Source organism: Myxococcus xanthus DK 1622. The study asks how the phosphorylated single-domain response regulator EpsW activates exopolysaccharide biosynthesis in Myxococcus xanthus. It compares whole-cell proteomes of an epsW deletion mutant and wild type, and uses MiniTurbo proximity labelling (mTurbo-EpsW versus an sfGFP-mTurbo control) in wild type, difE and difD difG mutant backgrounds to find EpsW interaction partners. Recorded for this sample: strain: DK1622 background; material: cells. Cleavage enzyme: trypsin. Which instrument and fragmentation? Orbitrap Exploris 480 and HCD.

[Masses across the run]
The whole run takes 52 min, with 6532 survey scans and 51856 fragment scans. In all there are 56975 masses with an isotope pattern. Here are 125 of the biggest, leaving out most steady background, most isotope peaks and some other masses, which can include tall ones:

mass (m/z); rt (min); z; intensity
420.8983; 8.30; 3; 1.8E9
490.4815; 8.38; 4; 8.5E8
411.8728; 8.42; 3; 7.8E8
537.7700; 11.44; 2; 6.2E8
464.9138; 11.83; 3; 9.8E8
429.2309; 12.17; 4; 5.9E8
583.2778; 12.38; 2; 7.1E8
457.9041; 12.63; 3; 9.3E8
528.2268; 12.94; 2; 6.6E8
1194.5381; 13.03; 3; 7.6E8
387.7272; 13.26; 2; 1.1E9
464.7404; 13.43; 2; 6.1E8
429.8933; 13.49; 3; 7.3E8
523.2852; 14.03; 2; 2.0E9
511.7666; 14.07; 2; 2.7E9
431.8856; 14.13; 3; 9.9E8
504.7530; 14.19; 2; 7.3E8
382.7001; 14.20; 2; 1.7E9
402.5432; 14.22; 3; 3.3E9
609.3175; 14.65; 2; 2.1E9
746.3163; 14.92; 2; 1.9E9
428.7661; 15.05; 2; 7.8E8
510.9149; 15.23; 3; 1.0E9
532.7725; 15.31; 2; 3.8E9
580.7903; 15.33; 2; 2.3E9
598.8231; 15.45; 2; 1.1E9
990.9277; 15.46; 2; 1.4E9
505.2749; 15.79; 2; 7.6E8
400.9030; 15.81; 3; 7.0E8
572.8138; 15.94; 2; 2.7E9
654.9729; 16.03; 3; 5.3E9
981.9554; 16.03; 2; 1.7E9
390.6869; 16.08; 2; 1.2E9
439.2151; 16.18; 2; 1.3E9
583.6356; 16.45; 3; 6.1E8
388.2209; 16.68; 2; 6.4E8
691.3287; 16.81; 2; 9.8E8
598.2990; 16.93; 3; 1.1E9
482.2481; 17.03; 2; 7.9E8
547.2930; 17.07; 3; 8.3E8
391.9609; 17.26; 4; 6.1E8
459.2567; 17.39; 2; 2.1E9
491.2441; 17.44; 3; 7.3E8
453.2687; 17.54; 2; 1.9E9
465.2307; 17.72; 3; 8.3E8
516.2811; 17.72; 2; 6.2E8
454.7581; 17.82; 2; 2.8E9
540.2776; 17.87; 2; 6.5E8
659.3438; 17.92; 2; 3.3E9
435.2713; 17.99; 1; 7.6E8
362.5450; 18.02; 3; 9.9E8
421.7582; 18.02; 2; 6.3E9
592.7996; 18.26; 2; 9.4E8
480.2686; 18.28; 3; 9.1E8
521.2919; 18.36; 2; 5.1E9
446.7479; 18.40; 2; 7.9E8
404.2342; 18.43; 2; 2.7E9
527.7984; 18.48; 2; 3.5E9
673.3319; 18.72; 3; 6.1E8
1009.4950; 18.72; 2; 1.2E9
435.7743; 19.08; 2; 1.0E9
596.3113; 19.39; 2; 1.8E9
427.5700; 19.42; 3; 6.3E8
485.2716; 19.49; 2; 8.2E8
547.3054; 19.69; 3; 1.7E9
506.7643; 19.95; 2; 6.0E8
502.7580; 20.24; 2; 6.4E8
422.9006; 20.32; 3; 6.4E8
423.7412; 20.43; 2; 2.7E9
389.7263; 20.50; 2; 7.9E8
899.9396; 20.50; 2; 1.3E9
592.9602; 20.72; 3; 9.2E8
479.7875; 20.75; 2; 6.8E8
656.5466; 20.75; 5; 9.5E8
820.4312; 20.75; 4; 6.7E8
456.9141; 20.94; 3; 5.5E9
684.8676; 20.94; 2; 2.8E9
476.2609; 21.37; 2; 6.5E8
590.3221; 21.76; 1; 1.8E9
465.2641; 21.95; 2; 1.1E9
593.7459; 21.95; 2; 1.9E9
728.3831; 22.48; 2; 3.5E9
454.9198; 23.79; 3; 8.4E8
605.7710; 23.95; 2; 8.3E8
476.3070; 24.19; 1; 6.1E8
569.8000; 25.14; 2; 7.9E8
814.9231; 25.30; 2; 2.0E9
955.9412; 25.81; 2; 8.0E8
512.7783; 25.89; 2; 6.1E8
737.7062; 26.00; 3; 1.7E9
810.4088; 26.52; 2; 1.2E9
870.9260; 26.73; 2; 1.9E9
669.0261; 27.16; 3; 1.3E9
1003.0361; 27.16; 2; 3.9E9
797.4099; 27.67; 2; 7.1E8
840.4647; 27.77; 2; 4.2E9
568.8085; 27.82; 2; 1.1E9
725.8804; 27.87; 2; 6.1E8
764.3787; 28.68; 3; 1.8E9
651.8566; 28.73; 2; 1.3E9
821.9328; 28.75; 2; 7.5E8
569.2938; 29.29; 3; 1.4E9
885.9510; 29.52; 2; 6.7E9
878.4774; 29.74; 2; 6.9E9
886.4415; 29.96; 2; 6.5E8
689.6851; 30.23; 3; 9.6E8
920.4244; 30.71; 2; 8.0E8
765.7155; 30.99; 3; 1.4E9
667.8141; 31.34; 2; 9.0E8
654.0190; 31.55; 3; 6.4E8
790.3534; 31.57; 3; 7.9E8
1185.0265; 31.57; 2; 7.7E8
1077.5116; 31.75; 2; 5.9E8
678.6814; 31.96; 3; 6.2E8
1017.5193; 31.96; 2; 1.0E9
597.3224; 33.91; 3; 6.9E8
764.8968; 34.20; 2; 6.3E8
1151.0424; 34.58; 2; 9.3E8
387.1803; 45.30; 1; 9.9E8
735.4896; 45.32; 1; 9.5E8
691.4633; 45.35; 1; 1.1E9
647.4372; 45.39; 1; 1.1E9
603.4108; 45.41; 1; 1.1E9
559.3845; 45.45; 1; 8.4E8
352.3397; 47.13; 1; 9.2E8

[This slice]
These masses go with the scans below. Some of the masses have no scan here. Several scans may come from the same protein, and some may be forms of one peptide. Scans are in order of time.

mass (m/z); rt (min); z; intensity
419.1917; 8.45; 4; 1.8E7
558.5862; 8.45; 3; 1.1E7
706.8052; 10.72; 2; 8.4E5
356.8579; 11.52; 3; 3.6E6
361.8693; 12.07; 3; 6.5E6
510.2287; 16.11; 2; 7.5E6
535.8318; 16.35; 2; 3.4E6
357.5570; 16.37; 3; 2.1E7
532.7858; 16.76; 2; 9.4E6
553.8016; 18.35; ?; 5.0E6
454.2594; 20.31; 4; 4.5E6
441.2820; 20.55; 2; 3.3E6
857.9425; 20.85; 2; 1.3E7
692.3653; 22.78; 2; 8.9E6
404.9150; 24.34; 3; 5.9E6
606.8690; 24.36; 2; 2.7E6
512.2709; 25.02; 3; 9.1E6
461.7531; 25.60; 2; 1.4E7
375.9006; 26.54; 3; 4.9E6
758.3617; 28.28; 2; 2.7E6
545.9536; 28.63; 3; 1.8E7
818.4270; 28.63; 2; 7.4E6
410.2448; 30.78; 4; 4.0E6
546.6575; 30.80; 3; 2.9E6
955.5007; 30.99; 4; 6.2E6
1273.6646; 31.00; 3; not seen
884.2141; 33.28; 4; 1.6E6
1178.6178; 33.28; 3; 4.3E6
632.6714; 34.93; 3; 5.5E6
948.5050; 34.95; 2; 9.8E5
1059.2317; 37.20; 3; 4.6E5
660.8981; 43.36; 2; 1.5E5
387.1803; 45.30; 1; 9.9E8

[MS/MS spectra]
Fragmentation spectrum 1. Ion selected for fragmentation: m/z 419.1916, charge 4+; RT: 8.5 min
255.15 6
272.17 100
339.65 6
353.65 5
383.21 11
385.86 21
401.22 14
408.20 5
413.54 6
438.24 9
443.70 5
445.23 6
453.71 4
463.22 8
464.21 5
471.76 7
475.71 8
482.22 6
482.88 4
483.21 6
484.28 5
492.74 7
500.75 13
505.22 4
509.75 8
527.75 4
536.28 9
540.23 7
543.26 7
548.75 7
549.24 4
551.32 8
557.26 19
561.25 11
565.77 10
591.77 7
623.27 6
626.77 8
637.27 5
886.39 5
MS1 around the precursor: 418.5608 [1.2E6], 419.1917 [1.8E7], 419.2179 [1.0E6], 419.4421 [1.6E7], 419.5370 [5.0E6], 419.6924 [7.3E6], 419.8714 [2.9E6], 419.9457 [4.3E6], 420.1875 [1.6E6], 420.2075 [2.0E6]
Annotation: 272.17 y2+ +PR | 401.22 y3+ +E | 561.25 y4+ +C(+57.02) | 626.77 y10++ | 482.88 y12+++ +GH | 492.74 b9++ | 557.26 b10++ +E | 637.27 b11++ +C(+57.02) | 255.15 y2-NH3+ | 383.21 y3-H2O+ | 548.75 b10-NH3++ | 483.21 y12+++ iso1
Assignment: NLGHYRGEGEC(+57.02)EPR
Estimated confidence: fairly confident, 90%
Could also be: none

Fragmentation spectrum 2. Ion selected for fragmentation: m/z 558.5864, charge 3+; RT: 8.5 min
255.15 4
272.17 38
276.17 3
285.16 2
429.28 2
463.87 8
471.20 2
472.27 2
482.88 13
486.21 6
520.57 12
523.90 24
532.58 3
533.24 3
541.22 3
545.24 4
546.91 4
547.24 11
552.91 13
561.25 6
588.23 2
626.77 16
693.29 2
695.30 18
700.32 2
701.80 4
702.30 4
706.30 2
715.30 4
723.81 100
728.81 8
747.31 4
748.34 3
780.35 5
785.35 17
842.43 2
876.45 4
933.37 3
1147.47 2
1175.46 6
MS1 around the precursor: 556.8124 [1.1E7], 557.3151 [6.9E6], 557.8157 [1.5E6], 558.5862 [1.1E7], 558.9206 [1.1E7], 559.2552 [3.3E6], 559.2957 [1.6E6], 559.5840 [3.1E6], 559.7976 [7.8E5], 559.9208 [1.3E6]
The same neutral mass as scan 1, in a different charge state and at about the same time. The peaks in common include scan 1's y2+, y4+, y10++ and y12+++.
Annotation: 272.17 y2+ +PR | 561.25 y4+ +C(+57.02)E | 747.31 y6+ +GE | 933.37 y8+ +GE | 545.24 y9++ +R | 626.77 y10++ +Y | 695.30 y11++ +H | 463.87 y11+++ | 723.81 y12++ +G | 482.88 y12+++ | 780.35 y13++ +L | 520.57 y13+++ | 285.16 b3+ +NLG | 701.80 b12++ | 255.15 y2-NH3+ | 715.30 y12-NH3++ | 552.91 parent-NH3+++ | 702.30 b12++ iso1
Assignment: NLGHYRGEGEC(+57.02)EPR
Estimated confidence: confident, 99%
Could also be: none

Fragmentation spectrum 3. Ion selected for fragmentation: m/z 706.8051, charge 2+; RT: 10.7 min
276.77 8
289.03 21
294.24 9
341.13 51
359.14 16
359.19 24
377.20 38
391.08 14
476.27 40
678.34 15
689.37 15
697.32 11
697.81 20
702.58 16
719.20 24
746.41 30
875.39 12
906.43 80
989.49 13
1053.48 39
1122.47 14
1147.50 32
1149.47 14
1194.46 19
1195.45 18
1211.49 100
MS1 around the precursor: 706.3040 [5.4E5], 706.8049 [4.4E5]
Annotation: none made
Assignment: no peptide assigned

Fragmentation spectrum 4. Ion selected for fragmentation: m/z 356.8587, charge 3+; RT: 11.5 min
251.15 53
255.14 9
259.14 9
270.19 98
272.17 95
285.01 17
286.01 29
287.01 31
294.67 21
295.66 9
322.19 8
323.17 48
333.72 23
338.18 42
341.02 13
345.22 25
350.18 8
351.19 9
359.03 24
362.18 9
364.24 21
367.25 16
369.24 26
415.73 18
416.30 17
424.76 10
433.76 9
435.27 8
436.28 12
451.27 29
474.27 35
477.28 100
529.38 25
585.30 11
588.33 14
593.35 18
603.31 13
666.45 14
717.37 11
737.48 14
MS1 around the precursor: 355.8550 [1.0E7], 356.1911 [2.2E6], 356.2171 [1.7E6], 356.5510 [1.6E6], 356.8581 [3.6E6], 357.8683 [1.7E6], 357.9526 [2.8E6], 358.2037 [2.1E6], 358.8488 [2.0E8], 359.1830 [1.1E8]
Annotation: 338.18 y2+ +YR | 451.27 y3+ +I | 588.33 y4+ +H | 294.67 y4++ | 717.37 y5+ +E | 415.73 y6++ +L | 323.17 y7+++ +H | 350.18 y5-H2O++ | 351.19 parent-NH3+++
Assignment: THLEHIYR
Estimated confidence: confident, 99%
Could also be: none
Likely also present: RLPPEEVAR, charge 3, m/z 356.20; its peaks: 270.19 b2+ | 345.22 y3+ | 367.25 b3+ | 474.27 y4+ | 603.31 y5+

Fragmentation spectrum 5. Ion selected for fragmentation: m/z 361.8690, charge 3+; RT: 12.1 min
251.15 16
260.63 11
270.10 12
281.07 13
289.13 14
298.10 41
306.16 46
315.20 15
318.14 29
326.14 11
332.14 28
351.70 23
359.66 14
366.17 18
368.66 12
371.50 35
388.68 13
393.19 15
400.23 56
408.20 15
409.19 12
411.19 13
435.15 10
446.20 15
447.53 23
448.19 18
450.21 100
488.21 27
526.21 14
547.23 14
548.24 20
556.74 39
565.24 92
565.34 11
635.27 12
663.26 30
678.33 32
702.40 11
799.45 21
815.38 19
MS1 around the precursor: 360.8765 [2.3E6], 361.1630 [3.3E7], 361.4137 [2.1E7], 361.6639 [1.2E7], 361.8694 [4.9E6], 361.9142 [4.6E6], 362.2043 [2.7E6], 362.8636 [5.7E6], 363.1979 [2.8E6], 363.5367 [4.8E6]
Annotation: 565.34 y5+ | 702.40 y6+ +H | 351.70 y6++ | 799.45 y7+ +P | 400.23 y7++
Assignment: VANPHLAYAK
Estimated confidence: fairly confident, 90%
Could also be: none
Likely also present: TDLHC(+57.02)HLDGSMR, charge 4, m/z 361.16; its peaks: 306.16 y2+ | 393.19 y3+ | 450.21 y4+ | 565.24 y5+ | 678.33 y6+

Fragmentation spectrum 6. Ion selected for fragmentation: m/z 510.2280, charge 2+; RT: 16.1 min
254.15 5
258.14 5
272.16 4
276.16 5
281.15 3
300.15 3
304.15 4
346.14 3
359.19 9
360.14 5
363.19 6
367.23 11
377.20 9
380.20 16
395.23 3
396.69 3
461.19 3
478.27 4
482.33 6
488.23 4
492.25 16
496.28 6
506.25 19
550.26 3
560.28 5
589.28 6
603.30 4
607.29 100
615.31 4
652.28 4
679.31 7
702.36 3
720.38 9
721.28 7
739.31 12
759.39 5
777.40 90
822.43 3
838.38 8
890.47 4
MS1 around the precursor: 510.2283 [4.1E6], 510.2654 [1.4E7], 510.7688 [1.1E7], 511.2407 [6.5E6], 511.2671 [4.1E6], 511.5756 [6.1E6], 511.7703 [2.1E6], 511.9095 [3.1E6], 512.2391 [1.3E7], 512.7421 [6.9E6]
Annotation: 281.15 y2+ +VY | 652.28 b6+ | 739.31 b7+ +S | 838.38 b8+ +V
Assignment: MKDGGYSVY
Estimated confidence: tentative, 60%
Could also be: none

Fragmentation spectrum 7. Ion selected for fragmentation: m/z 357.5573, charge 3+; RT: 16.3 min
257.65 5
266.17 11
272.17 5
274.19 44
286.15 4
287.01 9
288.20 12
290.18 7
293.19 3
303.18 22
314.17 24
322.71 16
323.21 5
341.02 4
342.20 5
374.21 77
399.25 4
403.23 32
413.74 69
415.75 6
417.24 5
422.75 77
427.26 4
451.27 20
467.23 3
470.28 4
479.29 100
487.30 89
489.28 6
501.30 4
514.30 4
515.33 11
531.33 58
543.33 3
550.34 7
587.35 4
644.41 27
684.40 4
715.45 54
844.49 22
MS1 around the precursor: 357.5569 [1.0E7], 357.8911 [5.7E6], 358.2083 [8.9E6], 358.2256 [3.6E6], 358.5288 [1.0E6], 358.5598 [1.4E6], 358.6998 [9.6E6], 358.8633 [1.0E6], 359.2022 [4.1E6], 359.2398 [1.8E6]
Annotation: 274.19 y2+ +VR | 403.23 y3+ +E | 531.33 y4+ +K | 266.17 y4++ | 644.41 y5+ +I | 322.71 y5++ | 715.45 y6+ +A | 844.49 y7+ +E | 422.75 y7++ | 479.29 y8++ +I | 427.26 b4+ | 514.30 y4-NH3+ | 257.65 y4-NH3++ | 413.74 y7-H2O++ | 314.17 internal IEA
Assignment: IIEAIKEVR
Estimated confidence: confident, 99%
Could also be: none

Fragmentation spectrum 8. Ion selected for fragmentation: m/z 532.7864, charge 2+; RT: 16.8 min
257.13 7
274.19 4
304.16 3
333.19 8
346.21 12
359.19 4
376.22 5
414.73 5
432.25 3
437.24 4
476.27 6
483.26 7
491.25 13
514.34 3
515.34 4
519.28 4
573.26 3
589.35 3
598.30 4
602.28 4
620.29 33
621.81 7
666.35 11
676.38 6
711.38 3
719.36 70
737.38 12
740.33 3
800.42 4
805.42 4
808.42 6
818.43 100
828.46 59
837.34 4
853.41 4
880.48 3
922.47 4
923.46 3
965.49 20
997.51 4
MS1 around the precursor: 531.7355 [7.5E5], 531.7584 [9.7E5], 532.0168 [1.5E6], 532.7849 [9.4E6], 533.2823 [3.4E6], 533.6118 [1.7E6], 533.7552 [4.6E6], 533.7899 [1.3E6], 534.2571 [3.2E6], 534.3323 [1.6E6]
Annotation: 376.22 y3+ +QTK | 491.25 y4+ +D | 620.29 y5+ +E | 719.36 y6+ +V | 818.43 y7+ +V | 965.49 y8+ +F | 346.21 b3+ +VFV | 359.19 y3-NH3+ | 602.28 y5-H2O+ | 800.42 y7-H2O+
Assignment: VFVVEDQTK
Estimated confidence: confident, 99%
Could also be: none
Likely also present: M(+15.99)NESIAMVR, charge 2, m/z 533.75; its peaks: 274.19 y2+ | 476.27 y4+ | 589.35 y5+ | 676.38 y6+ | 805.42 y7+

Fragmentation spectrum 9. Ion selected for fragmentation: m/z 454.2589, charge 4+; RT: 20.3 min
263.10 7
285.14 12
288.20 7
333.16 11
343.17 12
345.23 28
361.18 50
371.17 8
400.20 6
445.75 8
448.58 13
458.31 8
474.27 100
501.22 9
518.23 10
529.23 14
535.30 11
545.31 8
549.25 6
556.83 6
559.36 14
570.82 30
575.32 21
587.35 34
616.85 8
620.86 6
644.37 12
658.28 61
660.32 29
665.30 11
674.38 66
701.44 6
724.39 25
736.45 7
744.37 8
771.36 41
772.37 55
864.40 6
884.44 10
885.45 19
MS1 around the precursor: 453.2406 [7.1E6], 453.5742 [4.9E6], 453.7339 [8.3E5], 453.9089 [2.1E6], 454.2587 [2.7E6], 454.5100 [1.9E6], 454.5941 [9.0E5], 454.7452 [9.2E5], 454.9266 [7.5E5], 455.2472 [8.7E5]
Annotation: 288.20 y2+ +IR | 345.23 y3+ +G | 474.27 y4+ +E | 575.32 y5+ +T | 674.38 y6+ +V | 535.30 b9++ | 570.82 b10++ +A
Assignment: KLEVTNRVEAVTEGIR
Estimated confidence: fairly confident, 90%
Could also be: none

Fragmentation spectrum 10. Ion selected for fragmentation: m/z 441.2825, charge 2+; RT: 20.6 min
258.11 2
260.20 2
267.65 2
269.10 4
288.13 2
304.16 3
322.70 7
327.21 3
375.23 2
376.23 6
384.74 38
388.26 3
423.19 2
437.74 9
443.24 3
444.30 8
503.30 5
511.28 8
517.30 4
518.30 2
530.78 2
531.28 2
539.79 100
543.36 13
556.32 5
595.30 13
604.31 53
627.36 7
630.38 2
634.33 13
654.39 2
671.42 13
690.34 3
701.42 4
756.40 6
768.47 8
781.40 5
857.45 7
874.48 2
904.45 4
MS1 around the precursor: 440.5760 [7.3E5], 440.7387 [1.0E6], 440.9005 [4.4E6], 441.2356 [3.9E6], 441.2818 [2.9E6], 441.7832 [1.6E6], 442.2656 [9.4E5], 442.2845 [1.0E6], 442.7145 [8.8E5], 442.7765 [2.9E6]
Annotation: 444.30 y4+ | 543.36 y5+ +V | 671.42 y6+ +Q | 768.47 y7+ +P | 384.74 y7++ | 654.39 y6-NH3+ | 376.23 y7-NH3++
Assignment: IPQVGIVR
Estimated confidence: confident, 99%
Could also be: none

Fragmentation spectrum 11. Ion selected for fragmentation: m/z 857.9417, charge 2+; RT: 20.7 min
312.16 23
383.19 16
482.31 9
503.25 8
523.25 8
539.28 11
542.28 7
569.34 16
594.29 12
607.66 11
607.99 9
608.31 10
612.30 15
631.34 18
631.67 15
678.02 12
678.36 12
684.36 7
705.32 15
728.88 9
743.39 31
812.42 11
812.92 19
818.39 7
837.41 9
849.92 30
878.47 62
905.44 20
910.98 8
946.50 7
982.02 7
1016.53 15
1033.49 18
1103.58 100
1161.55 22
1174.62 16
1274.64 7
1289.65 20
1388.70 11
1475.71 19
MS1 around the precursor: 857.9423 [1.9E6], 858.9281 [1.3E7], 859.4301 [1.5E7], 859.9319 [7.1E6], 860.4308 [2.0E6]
Annotation: 482.31 y4+ | 569.34 y5+ +S | 684.36 y6+ +D | 878.47 y8+ +PP | 1103.58 y10+ +PQ | 1174.62 y11+ +A | 1289.65 y12+ +D | 1388.70 y13+ +V | 743.39 y14++ +P | 612.30 b7+ | 837.41 b9+ +PQ | 523.25 b6-H2O+ | 594.29 b7-H2O+ | 312.16 internal PVD | 383.19 internal APVD
Assignment: TGAPVDAPQPPDSPPIR
Estimated confidence: confident, 99%
Could also be: none
Likely also present: QISNLQQSISDAEQR, charge 2, m/z 858.93; its peaks: 503.25 y4+ | 705.32 y6+ | 812.42 b7+ | 818.39 y7+ | 905.44 y8+ | 1033.49 y9+ | 1161.55 y10+ | 1274.64 y11+ | 1475.71 y13+

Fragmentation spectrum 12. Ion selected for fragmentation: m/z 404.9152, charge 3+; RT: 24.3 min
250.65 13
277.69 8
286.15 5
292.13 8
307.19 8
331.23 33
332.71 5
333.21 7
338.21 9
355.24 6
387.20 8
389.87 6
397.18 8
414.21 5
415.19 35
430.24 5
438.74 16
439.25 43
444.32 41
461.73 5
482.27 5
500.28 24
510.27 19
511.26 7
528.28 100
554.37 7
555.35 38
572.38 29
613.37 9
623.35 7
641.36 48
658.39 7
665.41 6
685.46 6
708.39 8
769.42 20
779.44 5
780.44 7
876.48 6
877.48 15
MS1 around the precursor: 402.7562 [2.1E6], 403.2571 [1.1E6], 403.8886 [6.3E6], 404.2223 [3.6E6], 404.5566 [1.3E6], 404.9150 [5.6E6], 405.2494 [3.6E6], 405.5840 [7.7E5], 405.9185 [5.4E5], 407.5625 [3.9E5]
Annotation: 331.23 y3+ +IAK | 444.32 y4+ +L | 572.38 y5+ +Q | 685.46 y6+ +L | 286.15 b2+ +ER | 415.19 b3+ +E | 528.28 b4+ +I | 641.36 b5+ +L | 769.42 b6+ +Q | 555.35 y5-NH3+ | 397.18 b3-H2O+ | 510.27 b4-H2O+ | 623.35 b5-H2O+ | 387.20 a3+ | 500.28 a4+ | 613.37 a5+ | 355.24 internal ILQ
Assignment: EREILQLIAK
Estimated confidence: confident, 99%
Could also be: none

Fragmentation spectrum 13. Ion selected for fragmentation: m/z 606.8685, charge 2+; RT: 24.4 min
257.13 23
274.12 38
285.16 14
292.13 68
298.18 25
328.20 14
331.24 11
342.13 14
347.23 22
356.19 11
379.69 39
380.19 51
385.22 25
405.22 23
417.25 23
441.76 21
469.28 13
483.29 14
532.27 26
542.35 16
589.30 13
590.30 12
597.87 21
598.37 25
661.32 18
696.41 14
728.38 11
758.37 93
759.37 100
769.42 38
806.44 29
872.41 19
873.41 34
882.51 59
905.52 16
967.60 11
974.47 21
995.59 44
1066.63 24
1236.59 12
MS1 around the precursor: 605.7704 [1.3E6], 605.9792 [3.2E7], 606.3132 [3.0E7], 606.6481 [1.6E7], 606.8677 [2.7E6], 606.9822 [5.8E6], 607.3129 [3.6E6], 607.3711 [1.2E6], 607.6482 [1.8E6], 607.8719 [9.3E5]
Annotation: 331.24 y3+ +IAK | 542.35 y9++ | 769.42 b6+ | 385.22 b6++ | 882.51 b7+ +L | 441.76 b7++ | 995.59 b8+ +I | 1066.63 b9+ +A | 967.60 a8+ | 597.87 parent-H2O++ | 598.37 parent-H2O++ iso1
Assignment: EREILQLIAK
Estimated confidence: confident, 98%
Could also be: none
Likely also present: LLAGGAVNFTNPEDAQAK, charge 3, m/z 605.98; its peaks: 417.25 y4+ | 483.29 b6+ | 532.27 y5+ | 661.32 y6+ | 696.41 b8+ | 758.37 y7+ | 872.41 y8+

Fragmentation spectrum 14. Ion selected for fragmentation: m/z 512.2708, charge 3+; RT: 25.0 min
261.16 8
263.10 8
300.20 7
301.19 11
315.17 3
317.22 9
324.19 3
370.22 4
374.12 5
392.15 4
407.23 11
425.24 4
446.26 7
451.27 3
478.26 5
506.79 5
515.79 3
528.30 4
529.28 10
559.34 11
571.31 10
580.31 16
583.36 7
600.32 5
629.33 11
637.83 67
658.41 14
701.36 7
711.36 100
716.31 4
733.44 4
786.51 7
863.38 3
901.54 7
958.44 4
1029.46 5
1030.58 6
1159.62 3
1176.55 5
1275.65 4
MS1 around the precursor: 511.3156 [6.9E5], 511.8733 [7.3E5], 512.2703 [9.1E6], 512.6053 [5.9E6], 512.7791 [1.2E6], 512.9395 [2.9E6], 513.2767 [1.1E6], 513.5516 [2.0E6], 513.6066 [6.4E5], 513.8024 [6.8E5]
Annotation: 317.22 y3+ +AVK | 446.26 y4+ +E | 559.34 y5+ +L | 658.41 y6+ +V | 786.51 y7+ +K | 901.54 y8+ +D | 451.27 y8++ | 1030.58 y9+ +E | 515.79 y9++ | 1159.62 y10+ +E | 580.31 y10++ | 637.83 y11++ +D | 711.36 y12++ +F | 261.16 b2+ +IF | 506.79 y9-H2O++ | 571.31 y10-H2O++ | 958.44 b8-H2O+ | 263.10 internal FD | 374.12 internal DEE | 392.15 internal FDE
Assignment: IFDEEDKVLEAVK
Estimated confidence: confident, 99%
Could also be: none

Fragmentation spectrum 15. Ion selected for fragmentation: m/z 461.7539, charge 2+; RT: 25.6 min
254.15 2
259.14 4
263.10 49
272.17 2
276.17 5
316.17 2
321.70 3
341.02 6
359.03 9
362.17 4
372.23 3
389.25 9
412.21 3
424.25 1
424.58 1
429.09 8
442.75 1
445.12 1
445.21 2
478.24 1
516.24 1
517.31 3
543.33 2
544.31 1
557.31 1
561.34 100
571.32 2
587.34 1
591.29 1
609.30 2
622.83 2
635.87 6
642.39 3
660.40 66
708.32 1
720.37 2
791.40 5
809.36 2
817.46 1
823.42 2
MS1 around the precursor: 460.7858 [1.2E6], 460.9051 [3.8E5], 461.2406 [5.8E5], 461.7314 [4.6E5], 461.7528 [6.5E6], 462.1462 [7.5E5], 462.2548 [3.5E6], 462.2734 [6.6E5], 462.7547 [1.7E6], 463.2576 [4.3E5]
Annotation: 276.17 y2+ +TR | 389.25 y3+ +L | 561.34 y5+ +TA | 660.40 y6+ +V | 263.10 b2+ +DF | 362.17 b3+ +V | 259.14 y2-NH3+ | 372.23 y3-NH3+ | 543.33 y5-H2O+ | 544.31 y5-NH3+ | 272.17 y5-H2O++ | 642.39 y6-H2O+ | 321.70 y6-H2O++ | 445.21 b4-H2O+ | 516.24 b5-H2O+
Assignment: DFVTALTR
Estimated confidence: confident, 99%
Could also be: none

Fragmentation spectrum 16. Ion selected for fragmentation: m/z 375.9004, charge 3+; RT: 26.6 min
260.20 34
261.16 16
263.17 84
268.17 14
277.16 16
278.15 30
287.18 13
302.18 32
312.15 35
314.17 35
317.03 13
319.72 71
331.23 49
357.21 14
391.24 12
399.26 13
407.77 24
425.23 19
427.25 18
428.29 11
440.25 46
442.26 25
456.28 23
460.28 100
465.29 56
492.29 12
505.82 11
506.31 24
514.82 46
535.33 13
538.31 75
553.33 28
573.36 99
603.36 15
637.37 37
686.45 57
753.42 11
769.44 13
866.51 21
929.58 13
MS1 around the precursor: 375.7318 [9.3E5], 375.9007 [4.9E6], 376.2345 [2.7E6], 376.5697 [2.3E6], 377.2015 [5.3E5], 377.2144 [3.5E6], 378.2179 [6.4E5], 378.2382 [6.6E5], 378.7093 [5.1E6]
Annotation: 260.20 y2+ +IK | 331.23 y3+ +A | 460.28 y4+ +E | 573.36 y5+ +I | 287.18 y5++ | 686.45 y6+ +I | 407.77 y7++ +K | 929.58 y8+ +D | 465.29 y8++ | 514.82 y9++ +V | 312.15 b3+ +PVD | 440.25 b4+ +K | 553.33 b5+ +I | 866.51 b8+ +IEA | 442.26 y4-H2O+ | 399.26 y7-NH3++ | 456.28 y8-H2O++ | 505.82 y9-H2O++ | 506.31 y9-NH3++ | 535.33 b5-H2O+ | 268.17 b5-H2O++ | 314.17 internal IEA | 357.21 internal DKI | 427.25 internal IIEA
Assignment: PVDKIIEAIK
Estimated confidence: confident, 99%
Could also be: none

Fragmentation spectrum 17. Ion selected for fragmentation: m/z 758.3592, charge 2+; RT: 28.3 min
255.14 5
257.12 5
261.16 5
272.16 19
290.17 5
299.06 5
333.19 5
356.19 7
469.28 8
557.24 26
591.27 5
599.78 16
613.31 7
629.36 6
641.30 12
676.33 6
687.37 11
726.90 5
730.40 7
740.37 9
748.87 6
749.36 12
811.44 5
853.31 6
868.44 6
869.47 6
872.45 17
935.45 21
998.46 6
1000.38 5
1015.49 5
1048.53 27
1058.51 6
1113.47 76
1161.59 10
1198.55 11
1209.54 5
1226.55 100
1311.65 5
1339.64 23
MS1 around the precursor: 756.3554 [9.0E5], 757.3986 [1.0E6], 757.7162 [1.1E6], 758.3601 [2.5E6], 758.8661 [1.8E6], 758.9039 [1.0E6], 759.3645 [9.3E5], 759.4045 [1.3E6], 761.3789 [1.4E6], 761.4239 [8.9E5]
Annotation: 290.17 y3+ +IGT | 261.16 b2+ +LF | 641.30 b5+ +ENH | 1113.47 b9+ | 557.24 b9++ | 1226.55 b10+ +I | 1339.64 b11+ +I | 272.16 y3-H2O+ | 1209.54 b10-NH3+ | 613.31 a5+ | 1198.55 a10+ | 749.36 parent-H2O++
Assignment: LFENHPEMDIIGT
Estimated confidence: leaning, 75%
Could also be: none

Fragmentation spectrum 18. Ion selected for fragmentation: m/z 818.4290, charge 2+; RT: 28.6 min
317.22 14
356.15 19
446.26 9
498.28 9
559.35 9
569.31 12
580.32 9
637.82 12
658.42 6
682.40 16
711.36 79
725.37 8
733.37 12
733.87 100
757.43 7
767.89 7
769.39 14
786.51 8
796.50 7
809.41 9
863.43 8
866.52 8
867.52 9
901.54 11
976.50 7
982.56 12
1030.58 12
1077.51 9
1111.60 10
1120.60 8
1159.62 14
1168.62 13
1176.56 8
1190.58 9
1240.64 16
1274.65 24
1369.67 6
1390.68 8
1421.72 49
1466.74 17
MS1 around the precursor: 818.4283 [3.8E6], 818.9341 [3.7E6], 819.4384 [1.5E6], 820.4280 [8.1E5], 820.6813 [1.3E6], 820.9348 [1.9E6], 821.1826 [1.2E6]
Against scan 14, the neutral mass is about 101.05 Da heavier. Shared peaks include that scan's y6+, y7+, y8+, y9+, y10+, y10++, y11++ and y12++.
Annotation: 317.22 y3+ +AVK | 446.26 y4+ +E | 559.35 y5+ +L | 658.42 y6+ +V | 786.51 y7+ +K | 901.54 y8+ +D | 1030.58 y9+ +E | 1159.62 y10+ +E | 580.32 y10++ | 1274.65 y11+ +D | 637.82 y11++ | 1421.72 y12+ +F | 711.36 y12++ | 1077.51 b9+ | 1190.58 b10+ +L | 1390.68 b12+ +EA | 809.41 parent-H2O++
Assignment: TIFDEEDKVLEAVK
Estimated confidence: confident, 99%
Could also be: none

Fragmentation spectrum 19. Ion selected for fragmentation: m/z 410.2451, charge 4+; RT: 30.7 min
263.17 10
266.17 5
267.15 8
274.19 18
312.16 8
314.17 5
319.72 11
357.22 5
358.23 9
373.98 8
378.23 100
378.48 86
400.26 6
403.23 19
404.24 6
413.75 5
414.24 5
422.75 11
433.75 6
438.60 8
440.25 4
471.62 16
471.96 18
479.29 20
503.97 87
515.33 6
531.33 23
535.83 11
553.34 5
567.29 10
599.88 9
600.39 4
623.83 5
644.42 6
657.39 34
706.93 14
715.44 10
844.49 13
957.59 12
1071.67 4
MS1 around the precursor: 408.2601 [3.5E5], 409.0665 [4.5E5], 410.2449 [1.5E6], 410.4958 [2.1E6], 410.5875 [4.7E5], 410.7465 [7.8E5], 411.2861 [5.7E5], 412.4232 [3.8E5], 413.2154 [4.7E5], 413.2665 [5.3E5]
Relative to scan 7, this peptide measures about 567.30 Da heavier. The peaks in common include scan 7's y3+, y4+, y4++, y5+, y6+, y7+, y7++ and y8++.
Annotation: 274.19 y2+ +VR | 403.23 y3+ +E | 531.33 y4+ +K | 266.17 y4++ | 644.42 y5+ +I | 715.44 y6+ +A | 358.23 y6++ | 844.49 y7+ +E | 422.75 y7++ | 479.29 y8++ +I | 535.83 y9++ +I | 599.88 y10++ +K | 400.26 y10+++ | 657.39 y11++ +D | 438.60 y11+++ | 706.93 y12++ +V | 471.62 y12+++ | 503.97 y13+++ +P | 378.23 y13++++ | 413.75 y7-H2O++ | 312.16 internal PVD | 314.17 internal IEA | 357.22 internal DKI | 440.25 internal PVDK | 553.34 internal PVDKI | 378.48 y13++++ iso1 | 471.96 y12+++ iso1
Assignment: GAPVDKIIEAIKEVR
Estimated confidence: confident, 99%
Could also be: none

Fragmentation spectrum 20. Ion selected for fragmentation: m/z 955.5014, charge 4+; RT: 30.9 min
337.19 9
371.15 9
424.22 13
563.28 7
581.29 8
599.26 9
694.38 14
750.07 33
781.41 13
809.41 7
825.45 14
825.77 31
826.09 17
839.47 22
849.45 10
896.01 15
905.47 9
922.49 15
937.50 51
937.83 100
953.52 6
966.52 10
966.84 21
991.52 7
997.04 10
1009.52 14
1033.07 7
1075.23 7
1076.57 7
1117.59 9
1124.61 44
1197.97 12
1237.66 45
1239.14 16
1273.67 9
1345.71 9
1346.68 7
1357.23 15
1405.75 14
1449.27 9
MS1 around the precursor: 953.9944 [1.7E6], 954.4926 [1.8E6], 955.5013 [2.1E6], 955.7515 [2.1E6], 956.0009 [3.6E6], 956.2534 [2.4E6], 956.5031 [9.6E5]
Annotation: 839.47 y14++ | 896.01 y15++ +L | 953.52 y16++ +D | 997.04 y17++ +S | 1124.61 y20++ +PSA | 750.07 y20+++ | 1237.66 y22++ +PE | 1357.23 y25++ +PAA | 1405.75 y26++ +P | 937.50 y26+++ | 1449.27 y27++ +S | 966.52 y27+++ | 599.26 b6+ | 809.41 b8+ +PL | 922.49 b9+ +I | 1009.52 b10+ +S | 1345.71 b14+ | 991.52 b10-H2O+ | 1273.67 parent+++ | 337.19 internal PPAA | 371.15 internal PDAS | 563.28 internal PPAAPE | 937.83 y26+++ iso1 | 966.84 y27+++ iso1
Assignment: VEPDASPLISPPAAPEPSASDLPQEPLLKPLSDRER
Estimated confidence: fairly confident, 90%
Could also be: none

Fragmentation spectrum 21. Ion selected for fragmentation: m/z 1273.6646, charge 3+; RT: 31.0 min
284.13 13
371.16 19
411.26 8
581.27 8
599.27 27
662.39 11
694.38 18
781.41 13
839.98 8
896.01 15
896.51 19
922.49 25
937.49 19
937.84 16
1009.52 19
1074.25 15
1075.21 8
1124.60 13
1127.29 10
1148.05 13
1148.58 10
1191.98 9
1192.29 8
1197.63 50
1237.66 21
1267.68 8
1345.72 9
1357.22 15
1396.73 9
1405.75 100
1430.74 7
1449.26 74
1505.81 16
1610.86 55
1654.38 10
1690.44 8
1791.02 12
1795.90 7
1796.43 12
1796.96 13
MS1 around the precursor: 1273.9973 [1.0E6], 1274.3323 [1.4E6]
The same neutral mass as scan 20, in a different charge state and at about the same time. Recurring here: scan 20's b10+, b14+, y15++, y20++, y22++, y25++, y26++ and y27++.
Annotation: 662.39 y11++ | 1791.02 y15+ | 896.01 y15++ | 1124.60 y20++ | 1237.66 y22++ +PE | 1357.22 y25++ +PAA | 1405.75 y26++ +P | 1449.26 y27++ +S | 1505.81 y28++ +I | 1610.86 y30++ +PL | 1654.38 y31++ +S | 1795.90 y34++ +PDA | 1197.63 y34+++ | 599.27 b6+ | 922.49 b9+ +PLI | 1009.52 b10+ +S | 1345.72 b14+ | 1396.73 y26-H2O++ | 1267.68 parent-H2O+++ | 284.13 internal PDA | 371.16 internal PDAS | 411.26 internal SPLI | 896.51 y15++ iso1
Assignment: VEPDASPLISPPAAPEPSASDLPQEPLLKPLSDRER
Estimated confidence: fairly confident, 90%
Could also be: none

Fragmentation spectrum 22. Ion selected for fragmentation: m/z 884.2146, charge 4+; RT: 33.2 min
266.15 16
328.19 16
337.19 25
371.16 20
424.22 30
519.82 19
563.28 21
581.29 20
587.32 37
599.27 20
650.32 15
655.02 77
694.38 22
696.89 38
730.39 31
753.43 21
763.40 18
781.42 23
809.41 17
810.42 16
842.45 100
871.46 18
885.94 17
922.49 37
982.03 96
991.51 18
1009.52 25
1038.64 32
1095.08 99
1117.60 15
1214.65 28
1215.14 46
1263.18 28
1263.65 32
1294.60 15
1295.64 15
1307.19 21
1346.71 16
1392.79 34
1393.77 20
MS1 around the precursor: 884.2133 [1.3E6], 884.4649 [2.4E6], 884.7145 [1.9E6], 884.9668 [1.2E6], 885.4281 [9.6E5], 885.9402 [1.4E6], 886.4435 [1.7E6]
Relative to scan 21, the neutral mass is about 285.14 Da lighter. Shared peaks include that scan's b6+, b9+ and b10+. Shifted by that mass, divided by the ion's charge: scan 21's y11++ to 519.82 (y9++ here), y15++ to 753.43 (y13++ here), y20++ to 982.03 (y18++ here), y22++ to 1095.08 (y20++ here), y25++ to 1214.65 (y23++ here).
Annotation: 587.32 y5+ | 1038.64 y9+ | 519.82 y9++ | 1392.79 y12+ +PQE | 696.89 y12++ | 753.43 y13++ +L | 982.03 y18++ | 655.02 y18+++ | 1095.08 y20++ +PE | 730.39 y20+++ | 1214.65 y23++ +PAA | 1263.18 y24++ +P | 842.45 y24+++ | 871.46 y25+++ +S | 599.27 b6+ | 809.41 b8+ +PL | 922.49 b9+ +I | 1009.52 b10+ +S | 991.51 b10-H2O+ | 266.15 internal PPA | 337.19 internal PPAA | 371.16 internal PDAS | 563.28 internal PPAAPE | 1215.14 y23++ iso1
Assignment: VEPDASPLISPPAAPEPSASDLPQEPLLKPLSDR
Estimated confidence: fairly confident, 90%
Could also be: none

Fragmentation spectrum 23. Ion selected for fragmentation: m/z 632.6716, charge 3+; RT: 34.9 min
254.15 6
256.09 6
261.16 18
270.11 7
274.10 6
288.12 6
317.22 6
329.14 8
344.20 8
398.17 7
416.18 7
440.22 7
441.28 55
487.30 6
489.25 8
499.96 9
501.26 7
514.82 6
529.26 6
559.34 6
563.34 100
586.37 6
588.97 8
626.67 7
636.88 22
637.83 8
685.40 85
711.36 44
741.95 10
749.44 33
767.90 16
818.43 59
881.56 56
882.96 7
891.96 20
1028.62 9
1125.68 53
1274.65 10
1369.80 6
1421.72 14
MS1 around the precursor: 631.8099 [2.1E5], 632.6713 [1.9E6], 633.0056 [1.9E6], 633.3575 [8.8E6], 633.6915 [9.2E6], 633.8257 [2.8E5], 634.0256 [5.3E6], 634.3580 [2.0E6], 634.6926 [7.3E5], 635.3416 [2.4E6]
Relative to scan 18, this peptide measures about 260.15 Da heavier. Shared peaks include that scan's y3+, y5+, y11+, y11++, y12+ and y12++.
Annotation: 317.22 y3+ +AVK | 559.34 y5+ +LE | 1274.65 y11+ | 637.83 y11++ | 1421.72 y12+ +F | 711.36 y12++ | 767.90 y13++ +I | 818.43 y14++ +T | 891.96 y15++ +F | 261.16 b2+ +IF | 882.96 y15-H2O++ | 344.20 b3-H2O+ | 626.67 parent-H2O+++
Assignment: IFTIFDEEDKVLEAVK
Estimated confidence: fairly confident, 90%
Could also be: none

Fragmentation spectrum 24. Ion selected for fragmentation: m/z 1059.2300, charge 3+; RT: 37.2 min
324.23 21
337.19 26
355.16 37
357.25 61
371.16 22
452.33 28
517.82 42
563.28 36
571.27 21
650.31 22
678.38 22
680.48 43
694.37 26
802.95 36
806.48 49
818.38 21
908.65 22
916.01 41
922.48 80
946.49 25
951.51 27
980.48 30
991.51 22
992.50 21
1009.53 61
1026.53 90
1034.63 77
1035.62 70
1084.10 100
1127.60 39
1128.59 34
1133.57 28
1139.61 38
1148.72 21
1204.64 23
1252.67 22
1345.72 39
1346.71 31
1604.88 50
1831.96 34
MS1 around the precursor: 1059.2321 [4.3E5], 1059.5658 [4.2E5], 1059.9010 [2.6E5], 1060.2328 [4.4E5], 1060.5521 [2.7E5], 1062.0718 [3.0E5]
Against scan 22, the neutral mass is about 358.16 Da lighter. Shared peaks include scan 22's b9+ and b10+. Moved by the same mass, divided by the ion's charge: that scan's y9+ to 680.48 (y6+ here), y12+ to 1034.63 (y9+ here), y12++ to 517.82 (y9++ here), y18++ to 802.95 (y15++ here), y20++ to 916.01 (y17++ here).
Annotation: 357.25 y3+ +KPL | 680.48 y6+ +PLL | 1034.63 y9+ +PQE | 517.82 y9++ | 1604.88 y15+ | 802.95 y15++ | 916.01 y17++ +PE | 951.51 y18++ +A | 1084.10 y21++ +PPA | 1127.60 y22++ +S | 922.48 b9+ | 1009.53 b10+ +S | 1345.72 b14+ | 452.33 y4-H2O+ | 991.51 b10-H2O+ | 324.23 internal PLI | 337.19 internal PPAA | 355.16 internal PQE | 371.16 internal PDAS | 563.28 internal PPAAPE | 571.27 internal PSASDL | 678.38 internal PQEPLL
Assignment: VEPDASPLISPPAAPEPSASDLPQEPLLKPL
Estimated confidence: fairly confident, 90%
Could also be: none

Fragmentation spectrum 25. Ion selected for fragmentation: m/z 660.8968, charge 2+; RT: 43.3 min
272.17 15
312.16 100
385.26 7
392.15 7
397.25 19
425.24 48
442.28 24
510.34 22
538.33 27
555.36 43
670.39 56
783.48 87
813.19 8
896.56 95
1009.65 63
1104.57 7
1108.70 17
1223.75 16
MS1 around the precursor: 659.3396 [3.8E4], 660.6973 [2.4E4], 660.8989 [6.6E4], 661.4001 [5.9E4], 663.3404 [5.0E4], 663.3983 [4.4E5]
Annotation: 272.17 y2+ +PR | 385.26 y3+ +L | 442.28 y4+ +G | 555.36 y5+ +L | 670.39 y6+ +D | 783.48 y7+ +L | 896.56 y8+ +L | 1009.65 y9+ +L | 1108.70 y10+ +V | 1223.75 y11+ +D | 312.16 b3+ +PDV | 425.24 b4+ +L | 538.33 b5+ +L
Assignment: PDVLLLDLGLPR
Estimated confidence: confident, 99%
Could also be: none

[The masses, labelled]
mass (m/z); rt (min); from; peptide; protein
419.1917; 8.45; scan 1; NLGHYRGEGEC(+57.02)EPR; Lipoprotein (Q1CVX7)
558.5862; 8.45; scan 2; NLGHYRGEGEC(+57.02)EPR; Lipoprotein (Q1CVX7)
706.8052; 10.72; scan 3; unassigned; -
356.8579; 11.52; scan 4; THLEHIYR; DNA-binding response regulator, LuxR family (Q1D523)
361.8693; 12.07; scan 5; VANPHLAYAK; lpxD
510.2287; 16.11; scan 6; MKDGGYSVY (uncertain); Lipoprotein (Q1CVX7), if the peptide is right
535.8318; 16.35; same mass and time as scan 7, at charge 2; IIEAIKEVR; DNA-binding response regulator, LuxR family (Q1D523)
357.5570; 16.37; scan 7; IIEAIKEVR; DNA-binding response regulator, LuxR family (Q1D523)
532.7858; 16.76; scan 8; VFVVEDQTK; DNA-binding response regulator, LuxR family (Q1D523)
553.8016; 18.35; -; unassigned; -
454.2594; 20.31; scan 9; KLEVTNRVEAVTEGIR; DNA-binding response regulator, LuxR family (Q1D523)
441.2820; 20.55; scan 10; IPQVGIVR; lpxD
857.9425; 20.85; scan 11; TGAPVDAPQPPDSPPIR; DNA-binding response regulator, LuxR family (Q1D523)
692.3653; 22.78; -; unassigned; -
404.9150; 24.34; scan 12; EREILQLIAK; DNA-binding response regulator, LuxR family (Q1D523)
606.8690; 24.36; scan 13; EREILQLIAK; DNA-binding response regulator, LuxR family (Q1D523)
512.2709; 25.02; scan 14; IFDEEDKVLEAVK; DNA-binding response regulator, LuxR family (Q1D523)
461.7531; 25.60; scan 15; DFVTALTR; Lipoprotein (Q1CVX7)
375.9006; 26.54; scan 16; PVDKIIEAIK; DNA-binding response regulator, LuxR family (Q1D523)
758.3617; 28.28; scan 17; LFENHPEMDIIGT (uncertain); DNA-binding response regulator, LuxR family (Q1D523), if the peptide is right
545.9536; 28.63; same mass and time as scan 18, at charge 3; TIFDEEDKVLEAVK; DNA-binding response regulator, LuxR family (Q1D523)
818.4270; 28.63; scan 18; TIFDEEDKVLEAVK; DNA-binding response regulator, LuxR family (Q1D523)
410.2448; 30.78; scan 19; GAPVDKIIEAIKEVR; DNA-binding response regulator, LuxR family (Q1D523)
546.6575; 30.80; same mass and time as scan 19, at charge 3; GAPVDKIIEAIKEVR; DNA-binding response regulator, LuxR family (Q1D523)
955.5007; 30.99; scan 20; VEPDASPLISPPAAPEPSASDLPQEPLLKPLSDRER; DNA-binding response regulator, LuxR family (Q1D523)
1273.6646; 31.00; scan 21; VEPDASPLISPPAAPEPSASDLPQEPLLKPLSDRER; DNA-binding response regulator, LuxR family (Q1D523)
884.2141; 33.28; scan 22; VEPDASPLISPPAAPEPSASDLPQEPLLKPLSDR; DNA-binding response regulator, LuxR family (Q1D523)
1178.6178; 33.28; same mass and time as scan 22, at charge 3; VEPDASPLISPPAAPEPSASDLPQEPLLKPLSDR; DNA-binding response regulator, LuxR family (Q1D523)
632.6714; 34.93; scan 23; IFTIFDEEDKVLEAVK; DNA-binding response regulator, LuxR family (Q1D523)
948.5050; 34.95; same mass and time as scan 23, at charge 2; IFTIFDEEDKVLEAVK; DNA-binding response regulator, LuxR family (Q1D523)
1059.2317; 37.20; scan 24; VEPDASPLISPPAAPEPSASDLPQEPLLKPL; DNA-binding response regulator, LuxR family (Q1D523)
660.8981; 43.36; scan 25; PDVLLLDLGLPR; DNA-binding response regulator, LuxR family (Q1D523)
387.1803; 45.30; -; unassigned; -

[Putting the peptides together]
- Scans 1, 2 and 15: 2 peptides of Lipoprotein (MXAN_7333, Q1CVX7). These scans cover residues 263-284 of its 286 residues. Scan 6 may belong here too.
- Scans 4, 7, 8, 9, 11, 12, 13, 14, 16, 18, 19, 20, 21, 22, 23, 24 and 25: 15 peptides of DNA-binding response regulator, LuxR family (MXAN_4072, Q1D523). These scans cover residues 2-27, 63-74, 95-110, 120-134, 154-197 and 217-240 of its 246 residues. Scan 17 may belong here too.
- Scans 5 and 10: 2 peptides of UDP-3-O-acylglucosamine N-acyltransferase (lpxD, Q1D385). These scans cover residues 75-84 and 199-206 of its 349 residues.